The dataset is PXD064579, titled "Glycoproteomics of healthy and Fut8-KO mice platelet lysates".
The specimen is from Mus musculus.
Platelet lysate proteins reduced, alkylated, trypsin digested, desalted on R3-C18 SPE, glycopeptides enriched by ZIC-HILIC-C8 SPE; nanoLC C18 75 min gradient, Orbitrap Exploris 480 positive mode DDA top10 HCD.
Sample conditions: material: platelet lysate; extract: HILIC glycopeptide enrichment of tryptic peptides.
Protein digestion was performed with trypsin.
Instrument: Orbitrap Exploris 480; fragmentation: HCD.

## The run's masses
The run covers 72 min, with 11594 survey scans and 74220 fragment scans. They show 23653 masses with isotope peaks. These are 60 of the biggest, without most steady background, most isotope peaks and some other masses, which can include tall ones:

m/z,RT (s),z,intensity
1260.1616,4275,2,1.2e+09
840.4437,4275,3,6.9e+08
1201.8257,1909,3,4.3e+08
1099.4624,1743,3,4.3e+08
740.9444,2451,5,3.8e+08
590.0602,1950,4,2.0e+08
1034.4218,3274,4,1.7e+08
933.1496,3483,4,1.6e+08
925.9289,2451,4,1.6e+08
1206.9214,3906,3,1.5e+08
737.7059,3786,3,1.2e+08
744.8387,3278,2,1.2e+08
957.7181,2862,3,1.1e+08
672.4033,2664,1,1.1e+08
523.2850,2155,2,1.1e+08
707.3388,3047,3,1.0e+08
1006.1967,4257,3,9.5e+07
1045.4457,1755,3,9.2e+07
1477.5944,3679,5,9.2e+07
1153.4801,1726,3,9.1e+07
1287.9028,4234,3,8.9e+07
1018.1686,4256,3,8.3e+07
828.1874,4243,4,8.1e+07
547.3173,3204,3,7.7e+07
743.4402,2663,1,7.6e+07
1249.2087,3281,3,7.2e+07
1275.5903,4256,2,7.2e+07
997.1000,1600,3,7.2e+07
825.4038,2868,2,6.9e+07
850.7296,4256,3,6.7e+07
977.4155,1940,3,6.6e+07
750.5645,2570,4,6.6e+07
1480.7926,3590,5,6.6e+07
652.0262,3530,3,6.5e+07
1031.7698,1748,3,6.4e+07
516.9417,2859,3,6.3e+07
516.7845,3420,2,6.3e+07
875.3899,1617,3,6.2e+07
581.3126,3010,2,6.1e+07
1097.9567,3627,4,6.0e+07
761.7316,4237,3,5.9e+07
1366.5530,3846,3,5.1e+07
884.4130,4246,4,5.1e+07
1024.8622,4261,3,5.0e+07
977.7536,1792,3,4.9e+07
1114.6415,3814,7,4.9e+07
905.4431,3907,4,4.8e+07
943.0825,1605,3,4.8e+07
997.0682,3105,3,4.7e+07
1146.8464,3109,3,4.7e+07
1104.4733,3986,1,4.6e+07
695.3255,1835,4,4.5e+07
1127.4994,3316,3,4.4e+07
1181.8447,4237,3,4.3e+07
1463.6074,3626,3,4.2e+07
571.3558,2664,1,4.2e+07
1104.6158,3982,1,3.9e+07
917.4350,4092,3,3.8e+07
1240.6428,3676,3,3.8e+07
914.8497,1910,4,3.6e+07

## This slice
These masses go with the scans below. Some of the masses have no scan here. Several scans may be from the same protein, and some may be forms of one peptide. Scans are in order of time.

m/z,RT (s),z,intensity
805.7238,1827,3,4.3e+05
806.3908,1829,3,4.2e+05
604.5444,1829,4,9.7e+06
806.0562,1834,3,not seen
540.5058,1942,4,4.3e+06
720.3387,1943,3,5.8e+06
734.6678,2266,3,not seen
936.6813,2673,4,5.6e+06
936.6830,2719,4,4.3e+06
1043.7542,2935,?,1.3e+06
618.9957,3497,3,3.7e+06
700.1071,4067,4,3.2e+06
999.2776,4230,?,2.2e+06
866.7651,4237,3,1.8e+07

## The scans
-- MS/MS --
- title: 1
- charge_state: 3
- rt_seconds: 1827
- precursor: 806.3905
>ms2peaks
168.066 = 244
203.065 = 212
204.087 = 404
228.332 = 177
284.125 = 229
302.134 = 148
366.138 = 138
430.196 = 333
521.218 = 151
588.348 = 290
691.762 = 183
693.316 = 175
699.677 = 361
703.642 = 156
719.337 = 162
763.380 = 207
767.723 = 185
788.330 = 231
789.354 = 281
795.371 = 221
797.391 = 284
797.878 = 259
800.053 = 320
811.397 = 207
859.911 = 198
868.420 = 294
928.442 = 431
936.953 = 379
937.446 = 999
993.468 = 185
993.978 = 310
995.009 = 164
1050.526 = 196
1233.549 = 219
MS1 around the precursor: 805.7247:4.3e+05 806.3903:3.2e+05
Identified fragments: 588.348 -> y6; 868.420 -> y16^2+; 936.953 -> y17^2+; 203.065 -> b2; 302.134 -> b3; 430.196 -> b4; 795.371 -> b7; 859.911 -> y16-NH3^2+; 928.442 -> y17-NH3^2+; 284.125 -> b3-H2O; 800.053 -> p-NH3^3+; 937.446 -> y17^2+ isotope
Best match: DSVQIHDTTGKDC[Carbamidomethyl]QEIANKGAK at M+2, 0.85; alternatively something unlisted, 0.15
From: Fibrinogen gamma chain (Fgg, Q8VCM7)

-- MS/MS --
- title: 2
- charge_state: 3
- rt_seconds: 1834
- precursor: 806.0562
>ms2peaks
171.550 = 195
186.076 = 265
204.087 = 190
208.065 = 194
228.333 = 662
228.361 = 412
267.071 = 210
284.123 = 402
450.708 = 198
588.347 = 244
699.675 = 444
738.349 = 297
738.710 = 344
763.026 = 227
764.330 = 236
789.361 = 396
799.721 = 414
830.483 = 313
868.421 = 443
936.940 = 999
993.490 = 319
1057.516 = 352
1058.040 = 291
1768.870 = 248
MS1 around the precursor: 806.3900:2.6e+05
Identified fragments: 588.347 -> y6; 830.483 -> y8; 868.421 -> y16^2+; 936.940 -> y17^2+; 993.490 -> y18^2+; 1057.516 -> y19^2+; 284.123 -> b3-H2O; 799.721 -> p-H2O^3+
Best match: DSVQIHDTTGKDC[Carbamidomethyl]QEIANKGAK at M+1, 0.90
From: Fibrinogen gamma chain (Fgg, Q8VCM7)

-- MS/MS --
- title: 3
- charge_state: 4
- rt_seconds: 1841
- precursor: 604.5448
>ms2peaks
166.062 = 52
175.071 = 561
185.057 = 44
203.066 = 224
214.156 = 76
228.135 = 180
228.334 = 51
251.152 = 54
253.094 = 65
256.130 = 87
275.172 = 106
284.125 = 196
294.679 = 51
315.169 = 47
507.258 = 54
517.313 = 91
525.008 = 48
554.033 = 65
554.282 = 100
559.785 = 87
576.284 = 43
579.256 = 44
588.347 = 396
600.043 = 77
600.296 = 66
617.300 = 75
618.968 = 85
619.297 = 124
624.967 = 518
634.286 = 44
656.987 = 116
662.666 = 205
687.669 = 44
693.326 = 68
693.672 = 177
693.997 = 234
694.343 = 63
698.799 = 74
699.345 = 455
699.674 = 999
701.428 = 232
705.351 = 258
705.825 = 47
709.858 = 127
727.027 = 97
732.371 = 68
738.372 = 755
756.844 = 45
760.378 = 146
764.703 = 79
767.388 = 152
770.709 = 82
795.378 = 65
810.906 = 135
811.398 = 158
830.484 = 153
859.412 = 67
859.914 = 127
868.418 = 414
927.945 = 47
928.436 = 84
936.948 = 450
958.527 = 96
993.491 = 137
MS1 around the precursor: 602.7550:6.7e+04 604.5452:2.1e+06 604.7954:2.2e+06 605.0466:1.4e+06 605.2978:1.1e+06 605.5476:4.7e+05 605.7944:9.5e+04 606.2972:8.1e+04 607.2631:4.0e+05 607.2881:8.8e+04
Identified fragments: 275.172 -> y3; 517.313 -> y5; 588.347 -> y6; 294.679 -> y6^2+; 701.428 -> y7; 830.484 -> y8; 958.527 -> y9; 559.785 -> y10^2+; 617.300 -> y11^2+; 709.858 -> y13^2+; 760.378 -> y14^2+; 507.258 -> y14^3+; 810.906 -> y15^2+; 868.418 -> y16^2+; 936.948 -> y17^2+; 624.967 -> y17^3+; 993.491 -> y18^2+; 662.666 -> y18^3+; 705.351 -> y19^3+; 738.372 -> y20^3+; 554.033 -> y20^4+; 767.388 -> y21^3+; 203.066 -> b2; 795.378 -> b7; 859.412 -> y16-H2O^2+; 859.914 -> y16-NH3^2+; 927.945 -> y17-H2O^2+; 928.436 -> y17-NH3^2+; 185.057 -> b2-H2O; 284.125 -> b3-H2O; 175.071 -> a2; 600.043 -> p-H2O^4+; 600.296 -> p-NH3^4+; 228.135 -> internal VQ; 251.152 -> internal IH; 253.094 -> internal HD; 315.169 -> internal SVQ; 554.282 -> y20^4+ isotope
Best match: DSVQIHDTTGKDC[Carbamidomethyl]QEIANKGAK, 0.99
From: Fibrinogen gamma chain (Fgg, Q8VCM7)

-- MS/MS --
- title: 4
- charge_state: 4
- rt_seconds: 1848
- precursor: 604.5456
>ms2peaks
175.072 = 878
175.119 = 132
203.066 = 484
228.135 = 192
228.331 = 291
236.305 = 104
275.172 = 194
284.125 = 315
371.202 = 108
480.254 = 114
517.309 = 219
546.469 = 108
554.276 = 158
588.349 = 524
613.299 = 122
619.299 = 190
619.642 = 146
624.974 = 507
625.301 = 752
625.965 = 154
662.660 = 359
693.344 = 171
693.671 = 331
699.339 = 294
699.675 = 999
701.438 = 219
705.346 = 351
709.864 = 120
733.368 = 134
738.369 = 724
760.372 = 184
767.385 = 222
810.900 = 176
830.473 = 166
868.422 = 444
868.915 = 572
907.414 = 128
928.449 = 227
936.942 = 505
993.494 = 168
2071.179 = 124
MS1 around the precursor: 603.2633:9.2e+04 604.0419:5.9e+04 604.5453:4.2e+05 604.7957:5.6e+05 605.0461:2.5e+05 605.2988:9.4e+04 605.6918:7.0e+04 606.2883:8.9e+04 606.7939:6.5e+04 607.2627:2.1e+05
The same precursor as scan 3 and at about the same time. The peaks in common include scan 3's y16^2+, y17^2+, y17^3+, y18^2+, y18^3+, y19^3+, y20^3+ and y21^3+.
Identified fragments: 275.172 -> y3; 517.309 -> y5; 588.349 -> y6; 701.438 -> y7; 830.473 -> y8; 709.864 -> y13^2+; 760.372 -> y14^2+; 810.900 -> y15^2+; 868.422 -> y16^2+; 936.942 -> y17^2+; 624.974 -> y17^3+; 993.494 -> y18^2+; 662.660 -> y18^3+; 705.346 -> y19^3+; 738.369 -> y20^3+; 767.385 -> y21^3+; 203.066 -> b2; 928.449 -> y17-NH3^2+; 284.125 -> b3-H2O; 175.072 -> a2; 228.135 -> internal VQ; 371.202 -> internal ANKG
Best match: DSVQIHDTTGKDC[Carbamidomethyl]QEIANKGAK, 0.99
From: Fibrinogen gamma chain (Fgg, Q8VCM7)

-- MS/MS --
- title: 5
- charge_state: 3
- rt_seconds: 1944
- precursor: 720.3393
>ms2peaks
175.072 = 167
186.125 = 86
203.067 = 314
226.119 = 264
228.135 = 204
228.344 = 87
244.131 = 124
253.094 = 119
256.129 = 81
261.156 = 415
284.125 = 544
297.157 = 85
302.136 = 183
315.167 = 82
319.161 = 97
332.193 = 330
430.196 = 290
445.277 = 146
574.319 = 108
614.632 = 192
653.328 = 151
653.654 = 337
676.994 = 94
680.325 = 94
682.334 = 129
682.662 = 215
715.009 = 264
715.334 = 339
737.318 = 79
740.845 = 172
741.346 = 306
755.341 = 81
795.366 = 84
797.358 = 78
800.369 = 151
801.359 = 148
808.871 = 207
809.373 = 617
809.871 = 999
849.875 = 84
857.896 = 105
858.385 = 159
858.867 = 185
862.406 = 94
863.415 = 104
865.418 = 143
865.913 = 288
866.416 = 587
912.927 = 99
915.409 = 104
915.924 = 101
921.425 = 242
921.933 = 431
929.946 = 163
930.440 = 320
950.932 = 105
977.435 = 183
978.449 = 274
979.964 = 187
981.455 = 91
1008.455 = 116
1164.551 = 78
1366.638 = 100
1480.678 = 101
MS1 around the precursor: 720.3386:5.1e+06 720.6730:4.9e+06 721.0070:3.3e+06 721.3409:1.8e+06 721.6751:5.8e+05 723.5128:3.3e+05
Relative to scan 3, the neutral mass is about 256.15 Da lighter. The peaks in common include scan 3's b2 and b7. Shifted by that mass, divided by the ion's charge: that scan's y5 to 261.156 (y2 here), y6 to 332.193 (y3 here), y7 to 445.277 (y4 here), y8 to 574.319 (y5 here), y17^2+ to 808.871 (y14^2+ here).
Identified fragments: 261.156 -> y2; 332.193 -> y3; 445.277 -> y4; 574.319 -> y5; 862.406 -> y7; 977.435 -> y8; 808.871 -> y14^2+; 865.418 -> y15^2+; 203.067 -> b2; 302.136 -> b3; 430.196 -> b4; 795.366 -> b7; 244.131 -> y2-NH3; 315.167 -> y3-NH3; 284.125 -> b3-H2O; 175.072 -> a2; 865.913 -> y15^2+ isotope; 866.416 -> y15^2+ 2nd isotope
Best match: DSVQIHDTTGKDC[Carbamidomethyl]QEIANK, 0.99
From: Fibrinogen gamma chain (Fgg, Q8VCM7)

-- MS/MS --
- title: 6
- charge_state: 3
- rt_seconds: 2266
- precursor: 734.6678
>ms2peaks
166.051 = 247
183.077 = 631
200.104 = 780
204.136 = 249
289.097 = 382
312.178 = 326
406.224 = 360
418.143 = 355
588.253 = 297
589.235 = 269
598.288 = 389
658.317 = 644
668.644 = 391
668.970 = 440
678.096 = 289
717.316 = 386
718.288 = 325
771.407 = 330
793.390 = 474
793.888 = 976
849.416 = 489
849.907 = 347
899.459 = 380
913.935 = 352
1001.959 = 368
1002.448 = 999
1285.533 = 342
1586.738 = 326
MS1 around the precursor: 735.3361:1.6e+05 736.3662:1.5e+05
Identified fragments: 204.136 -> y2; 406.224 -> y4; 658.317 -> y6; 771.407 -> y7; 899.459 -> y8; 793.390 -> y14^2+; 1001.959 -> y17^2+; 200.104 -> b2; 183.077 -> b2-NH3; 1285.533 -> b11-H2O; 418.143 -> internal C[Carbamidomethyl]QE
Best match: AQC[Carbamidomethyl]QEPC[Carbamidomethyl]KDSVQIHDTTGK, 0.90
From: Fibrinogen gamma chain (Fgg, Q8VCM7)

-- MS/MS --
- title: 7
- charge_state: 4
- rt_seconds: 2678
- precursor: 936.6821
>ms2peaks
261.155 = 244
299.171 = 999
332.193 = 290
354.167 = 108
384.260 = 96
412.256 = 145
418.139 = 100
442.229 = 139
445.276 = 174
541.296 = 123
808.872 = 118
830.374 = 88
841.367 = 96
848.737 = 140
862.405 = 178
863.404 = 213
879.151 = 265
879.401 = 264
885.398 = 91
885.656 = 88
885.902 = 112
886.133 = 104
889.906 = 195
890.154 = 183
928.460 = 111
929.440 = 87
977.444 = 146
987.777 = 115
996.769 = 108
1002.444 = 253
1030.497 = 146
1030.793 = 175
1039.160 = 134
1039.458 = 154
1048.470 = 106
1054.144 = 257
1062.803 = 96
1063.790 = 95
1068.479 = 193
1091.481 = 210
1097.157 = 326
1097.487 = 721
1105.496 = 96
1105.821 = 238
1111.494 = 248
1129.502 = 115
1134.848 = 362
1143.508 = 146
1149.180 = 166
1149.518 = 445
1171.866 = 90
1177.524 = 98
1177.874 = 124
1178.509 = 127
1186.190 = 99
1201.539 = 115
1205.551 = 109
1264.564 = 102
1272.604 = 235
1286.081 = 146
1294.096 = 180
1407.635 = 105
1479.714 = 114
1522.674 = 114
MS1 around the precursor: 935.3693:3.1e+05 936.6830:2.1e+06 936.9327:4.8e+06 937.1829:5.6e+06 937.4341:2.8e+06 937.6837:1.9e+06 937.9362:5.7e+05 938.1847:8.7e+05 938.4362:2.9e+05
Identified fragments: 261.155 -> y2; 332.193 -> y3; 445.276 -> y4; 862.405 -> y7; 977.444 -> y8; 1205.551 -> y10; 1407.635 -> y12; 1522.674 -> y13; 830.374 -> y14^2+; 1294.096 -> y22^2+; 1068.479 -> y27^3+; 1111.494 -> y28^3+; 1149.180 -> y29^3+; 299.171 -> b3; 412.256 -> b4; 541.296 -> b5; 384.260 -> a4; 418.139 -> internal C[Carbamidomethyl]QE; 442.229 -> internal AQLE; 1149.518 -> y29^3+ isotope
Best match: VAQLEAQC[Carbamidomethyl]QEPC[Carbamidomethyl]KDSVQIHDTTGK[Carbamyl]DC[Carbamidomethyl]QEIANK, 0.35; alternatively something unlisted, 0.65
From: Fibrinogen gamma chain (Fgg, Q8VCM7), if the peptide is right

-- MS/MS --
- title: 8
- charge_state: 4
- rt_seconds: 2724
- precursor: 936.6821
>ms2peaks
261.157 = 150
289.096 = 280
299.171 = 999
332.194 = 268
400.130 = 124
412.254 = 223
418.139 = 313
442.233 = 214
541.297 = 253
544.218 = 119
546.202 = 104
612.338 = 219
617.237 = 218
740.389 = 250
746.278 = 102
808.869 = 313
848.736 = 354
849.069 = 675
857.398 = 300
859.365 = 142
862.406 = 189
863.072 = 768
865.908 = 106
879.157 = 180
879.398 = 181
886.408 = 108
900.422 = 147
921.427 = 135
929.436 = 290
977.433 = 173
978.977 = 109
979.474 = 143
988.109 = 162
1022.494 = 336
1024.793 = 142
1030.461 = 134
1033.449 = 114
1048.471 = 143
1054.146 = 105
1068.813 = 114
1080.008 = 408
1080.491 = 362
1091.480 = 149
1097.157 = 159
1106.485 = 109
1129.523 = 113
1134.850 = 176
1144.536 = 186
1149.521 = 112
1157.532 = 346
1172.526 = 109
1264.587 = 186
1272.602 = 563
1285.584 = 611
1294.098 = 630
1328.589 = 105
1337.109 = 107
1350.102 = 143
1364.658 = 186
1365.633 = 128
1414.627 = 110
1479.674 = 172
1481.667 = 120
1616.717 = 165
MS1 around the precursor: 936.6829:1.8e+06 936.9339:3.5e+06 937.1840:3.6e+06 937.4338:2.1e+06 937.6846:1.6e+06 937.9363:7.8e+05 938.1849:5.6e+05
Against scan 5, the neutral mass is about 1584.70 Da heavier. Shared peaks include scan 5's y2, y3, y7, y8 and y14^2+.
Identified fragments: 261.157 -> y2; 332.194 -> y3; 862.406 -> y7; 977.433 -> y8; 1364.658 -> y12; 1479.674 -> y13; 1616.717 -> y14; 808.869 -> y14^2+; 929.436 -> y16^2+; 978.977 -> y17^2+; 1022.494 -> y18^2+; 1080.008 -> y19^2+; 1294.098 -> y22^2+; 863.072 -> y22^3+; 299.171 -> b3; 412.254 -> b4; 541.297 -> b5; 612.338 -> b6; 740.389 -> b7; 900.422 -> b8; 1157.532 -> b10; 1414.627 -> b12; 1144.536 -> y10-H2O; 1285.584 -> y22-NH3^2+; 1350.102 -> y23-NH3^2+; 289.096 -> internal QC[Carbamidomethyl]; 400.130 -> internal C[Carbamidomethyl]QE-H2O; 418.139 -> internal C[Carbamidomethyl]QE; 442.233 -> internal AQLE; 544.218 -> internal PC[Carbamidomethyl]K[Carbamyl]D; 979.474 -> y17^2+ isotope
Best match: VAQLEAQC[Carbamidomethyl]QEPC[Carbamidomethyl]K[Carbamyl]DSVQIHDTTGKDC[Carbamidomethyl]QEIANK, 0.90
From: Fibrinogen gamma chain (Fgg, Q8VCM7)

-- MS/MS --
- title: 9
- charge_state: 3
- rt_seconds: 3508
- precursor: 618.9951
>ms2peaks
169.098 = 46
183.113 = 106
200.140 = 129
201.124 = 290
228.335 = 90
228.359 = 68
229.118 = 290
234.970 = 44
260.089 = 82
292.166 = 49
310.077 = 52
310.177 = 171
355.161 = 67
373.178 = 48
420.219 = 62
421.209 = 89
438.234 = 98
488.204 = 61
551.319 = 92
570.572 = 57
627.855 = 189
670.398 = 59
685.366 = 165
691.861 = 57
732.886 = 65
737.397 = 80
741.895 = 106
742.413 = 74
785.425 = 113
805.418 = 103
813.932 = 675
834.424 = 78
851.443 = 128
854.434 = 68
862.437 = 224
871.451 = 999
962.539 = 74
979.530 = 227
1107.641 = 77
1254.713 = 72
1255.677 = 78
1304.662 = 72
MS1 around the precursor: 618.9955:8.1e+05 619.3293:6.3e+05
Identified fragments: 310.177 -> y2; 438.234 -> y3; 551.319 -> y4; 737.397 -> y5; 851.443 -> y6; 979.530 -> y7; 1107.641 -> y8; 1254.713 -> y9; 627.855 -> y9^2+; 685.366 -> y10^2+; 785.425 -> y12^2+; 813.932 -> y13^2+; 871.451 -> y14^2+; 229.118 -> b2; 373.178 -> b4; 1304.662 -> b11; 292.166 -> y2-H2O; 421.209 -> y3-NH3; 834.424 -> y6-NH3; 805.418 -> y13-NH3^2+; 862.437 -> y14-H2O^2+; 355.161 -> b4-H2O; 201.124 -> a2; 260.089 -> internal DGS
Best match: IDGSLDFKKNWIQYK, 0.99
From: Fibrinogen gamma chain (Fgg, Q8VCM7)

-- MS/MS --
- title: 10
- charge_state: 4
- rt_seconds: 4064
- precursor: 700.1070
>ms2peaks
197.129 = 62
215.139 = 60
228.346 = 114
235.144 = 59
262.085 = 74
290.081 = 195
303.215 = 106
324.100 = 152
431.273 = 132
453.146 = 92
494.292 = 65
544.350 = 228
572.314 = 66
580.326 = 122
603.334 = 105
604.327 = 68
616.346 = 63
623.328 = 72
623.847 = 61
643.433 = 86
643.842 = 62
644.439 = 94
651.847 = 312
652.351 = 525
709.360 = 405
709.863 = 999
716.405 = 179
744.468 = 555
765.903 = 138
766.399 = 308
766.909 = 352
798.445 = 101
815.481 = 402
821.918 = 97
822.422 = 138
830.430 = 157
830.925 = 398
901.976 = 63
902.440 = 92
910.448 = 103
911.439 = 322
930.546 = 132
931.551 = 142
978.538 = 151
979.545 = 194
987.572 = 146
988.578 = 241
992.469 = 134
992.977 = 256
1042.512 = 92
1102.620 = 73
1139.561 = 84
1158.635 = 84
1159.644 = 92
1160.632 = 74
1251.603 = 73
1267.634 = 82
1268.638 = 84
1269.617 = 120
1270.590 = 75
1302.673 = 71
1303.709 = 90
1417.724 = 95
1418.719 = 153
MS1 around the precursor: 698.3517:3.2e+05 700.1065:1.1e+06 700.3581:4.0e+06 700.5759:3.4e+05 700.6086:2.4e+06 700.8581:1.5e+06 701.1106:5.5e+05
Identified fragments: 303.215 -> y2; 431.273 -> y3; 544.350 -> y4; 643.433 -> y5; 744.468 -> y6; 930.546 -> y7; 987.572 -> y8; 494.292 -> y8^2+; 1158.635 -> y10; 623.328 -> y11^2+; 1302.673 -> y12; 651.847 -> y12^2+; 1417.724 -> y13; 709.360 -> y13^2+; 765.903 -> y14^2+; 830.430 -> y15^2+; 910.448 -> y16^2+; 603.334 -> b5; 716.405 -> b6; 815.481 -> b7; 978.538 -> b8; 1267.634 -> b10; 821.918 -> y15-NH3^2+; 798.445 -> b7-NH3; 453.146 -> internal YC[Carbamidomethyl]E; 822.422 -> y15-NH3^2+ isotope; 931.551 -> y7 isotope; 1159.644 -> y10 isotope; 1268.638 -> b10 isotope; 1418.719 -> y13 isotope
Best match: AKQQFLVYC[Carbamidomethyl]EIDGSGNGWTVLQKR, 0.99
From: Fibrinogen gamma chain (Fgg, Q8VCM7)

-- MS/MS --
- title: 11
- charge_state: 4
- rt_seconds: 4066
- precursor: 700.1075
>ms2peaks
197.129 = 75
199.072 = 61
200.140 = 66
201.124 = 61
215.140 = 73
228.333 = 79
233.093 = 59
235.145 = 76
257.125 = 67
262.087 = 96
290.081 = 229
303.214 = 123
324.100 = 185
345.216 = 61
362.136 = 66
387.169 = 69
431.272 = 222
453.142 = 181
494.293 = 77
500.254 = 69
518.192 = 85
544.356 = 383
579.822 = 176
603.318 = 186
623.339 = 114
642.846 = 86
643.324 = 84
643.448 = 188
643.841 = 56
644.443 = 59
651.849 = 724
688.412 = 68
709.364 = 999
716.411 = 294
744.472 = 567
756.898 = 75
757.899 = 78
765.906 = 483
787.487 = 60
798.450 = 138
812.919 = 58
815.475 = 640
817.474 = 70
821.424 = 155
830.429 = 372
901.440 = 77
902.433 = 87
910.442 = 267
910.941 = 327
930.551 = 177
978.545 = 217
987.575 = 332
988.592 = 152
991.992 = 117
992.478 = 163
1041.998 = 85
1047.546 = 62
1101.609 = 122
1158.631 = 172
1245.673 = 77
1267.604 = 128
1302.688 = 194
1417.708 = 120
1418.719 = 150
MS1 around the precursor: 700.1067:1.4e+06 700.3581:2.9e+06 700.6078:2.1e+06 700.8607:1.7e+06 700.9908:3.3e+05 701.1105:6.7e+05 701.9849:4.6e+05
Same precursor as scan 10 and at about the same time. The peaks in common include that scan's y11^2+, y12, y12^2+, y13, y13^2+, y14^2+, y15^2+ and y16^2+.
Identified fragments: 303.214 -> y2; 431.272 -> y3; 544.356 -> y4; 744.472 -> y6; 930.551 -> y7; 987.575 -> y8; 494.293 -> y8^2+; 1101.609 -> y9; 1158.631 -> y10; 579.822 -> y10^2+; 1245.673 -> y11; 623.339 -> y11^2+; 1302.688 -> y12; 651.849 -> y12^2+; 1417.708 -> y13; 709.364 -> y13^2+; 765.906 -> y14^2+; 830.429 -> y15^2+; 910.442 -> y16^2+; 200.140 -> b2; 603.318 -> b5; 716.411 -> b6; 815.475 -> b7; 978.545 -> b8; 1267.604 -> b10; 642.846 -> y12-H2O^2+; 756.898 -> y14-H2O^2+; 821.424 -> y15-H2O^2+; 901.440 -> y16-H2O^2+; 798.450 -> b7-NH3; 688.412 -> a6; 787.487 -> a7; 201.124 -> internal TV; 257.125 -> internal QQ; 262.087 -> internal C[Carbamidomethyl]E-CO; 290.081 -> internal C[Carbamidomethyl]E; 324.100 -> internal YC[Carbamidomethyl]; 453.142 -> internal YC[Carbamidomethyl]E; 518.192 -> internal C[Carbamidomethyl]EID; 910.941 -> y16^2+ isotope; 1418.719 -> y13 isotope
Best match: AKQQFLVYC[Carbamidomethyl]EIDGSGNGWTVLQKR, 0.99
From: Fibrinogen gamma chain (Fgg, Q8VCM7)

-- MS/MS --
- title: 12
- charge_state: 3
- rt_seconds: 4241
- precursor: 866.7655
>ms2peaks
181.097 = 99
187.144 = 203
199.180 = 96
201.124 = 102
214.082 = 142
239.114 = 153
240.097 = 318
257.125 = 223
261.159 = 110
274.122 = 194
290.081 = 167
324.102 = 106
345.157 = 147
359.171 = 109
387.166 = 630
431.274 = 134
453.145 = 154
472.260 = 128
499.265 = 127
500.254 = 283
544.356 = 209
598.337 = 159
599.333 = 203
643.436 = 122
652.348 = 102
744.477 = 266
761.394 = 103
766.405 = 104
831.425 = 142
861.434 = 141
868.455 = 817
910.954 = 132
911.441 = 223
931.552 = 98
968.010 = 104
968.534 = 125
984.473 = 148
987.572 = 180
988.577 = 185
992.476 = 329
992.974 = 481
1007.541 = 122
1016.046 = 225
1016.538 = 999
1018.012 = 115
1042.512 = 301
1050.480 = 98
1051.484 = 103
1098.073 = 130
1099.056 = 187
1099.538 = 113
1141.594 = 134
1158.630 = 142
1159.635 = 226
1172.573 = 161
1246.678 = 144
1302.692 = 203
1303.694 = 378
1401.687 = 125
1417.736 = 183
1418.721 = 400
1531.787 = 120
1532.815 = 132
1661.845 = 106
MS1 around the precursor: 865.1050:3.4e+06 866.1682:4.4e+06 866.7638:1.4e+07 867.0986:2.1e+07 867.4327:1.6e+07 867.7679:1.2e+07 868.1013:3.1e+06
Against scan 10, the neutral mass is about 199.12 Da lighter. The peaks in common include scan 10's y3, y4, y5, y6, y8, y10, y12 and y13.
Identified fragments: 431.274 -> y3; 544.356 -> y4; 643.436 -> y5; 744.477 -> y6; 987.572 -> y8; 1158.630 -> y10; 1302.692 -> y12; 1417.736 -> y13; 257.125 -> b2; 1141.594 -> y10-NH3; 239.114 -> b2-H2O; 240.097 -> b2-NH3; 387.166 -> b3-NH3; 499.265 -> b4-H2O; 500.254 -> b4-NH3; 598.337 -> b5-H2O; 761.394 -> b6-H2O; 1050.480 -> b8-H2O; 345.157 -> internal GWT; 453.145 -> internal YC[Carbamidomethyl]E; 988.577 -> y8 isotope; 1051.484 -> b8-H2O isotope
Best match: QQFLVYC[Carbamidomethyl]EIDGSGNGWTVLQKR, 0.90
From: Fibrinogen gamma chain (Fgg, Q8VCM7)

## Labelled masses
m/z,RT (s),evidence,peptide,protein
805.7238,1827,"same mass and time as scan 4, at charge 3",DSVQIHDTTGKDC[Carbamidomethyl]QEIANKGAK,Fgg
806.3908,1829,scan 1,DSVQIHDTTGKDC[Carbamidomethyl]QEIANKGAK at M+2,Fgg
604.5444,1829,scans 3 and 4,DSVQIHDTTGKDC[Carbamidomethyl]QEIANKGAK,Fgg
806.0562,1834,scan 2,DSVQIHDTTGKDC[Carbamidomethyl]QEIANKGAK at M+1,Fgg
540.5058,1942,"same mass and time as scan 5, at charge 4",DSVQIHDTTGKDC[Carbamidomethyl]QEIANK,Fgg
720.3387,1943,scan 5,DSVQIHDTTGKDC[Carbamidomethyl]QEIANK,Fgg
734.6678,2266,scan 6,AQC[Carbamidomethyl]QEPC[Carbamidomethyl]KDSVQIHDTTGK,Fgg
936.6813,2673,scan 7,VAQLEAQC[Carbamidomethyl]QEPC[Carbamidomethyl]KDSVQIHDTTGK[Carbamyl]DC[Carbamidomethyl]QEIANK (only a guess),"Fgg, if the peptide is right"
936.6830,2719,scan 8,VAQLEAQC[Carbamidomethyl]QEPC[Carbamidomethyl]K[Carbamyl]DSVQIHDTTGKDC[Carbamidomethyl]QEIANK,Fgg
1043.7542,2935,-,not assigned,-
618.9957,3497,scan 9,IDGSLDFKKNWIQYK,Fgg
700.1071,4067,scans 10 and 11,AKQQFLVYC[Carbamidomethyl]EIDGSGNGWTVLQKR,Fgg
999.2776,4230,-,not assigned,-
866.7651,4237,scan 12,QQFLVYC[Carbamidomethyl]EIDGSGNGWTVLQKR,Fgg

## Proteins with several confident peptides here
- Scans 1, 2, 3, 4, 5, 6, 8, 9, 10, 11 and 12: 7 peptides of Fibrinogen gamma chain (Fgg, Q8VCM7). These scans cover residues 153-187 and 199-237 of its 436 residues. Scan 7 may belong here too.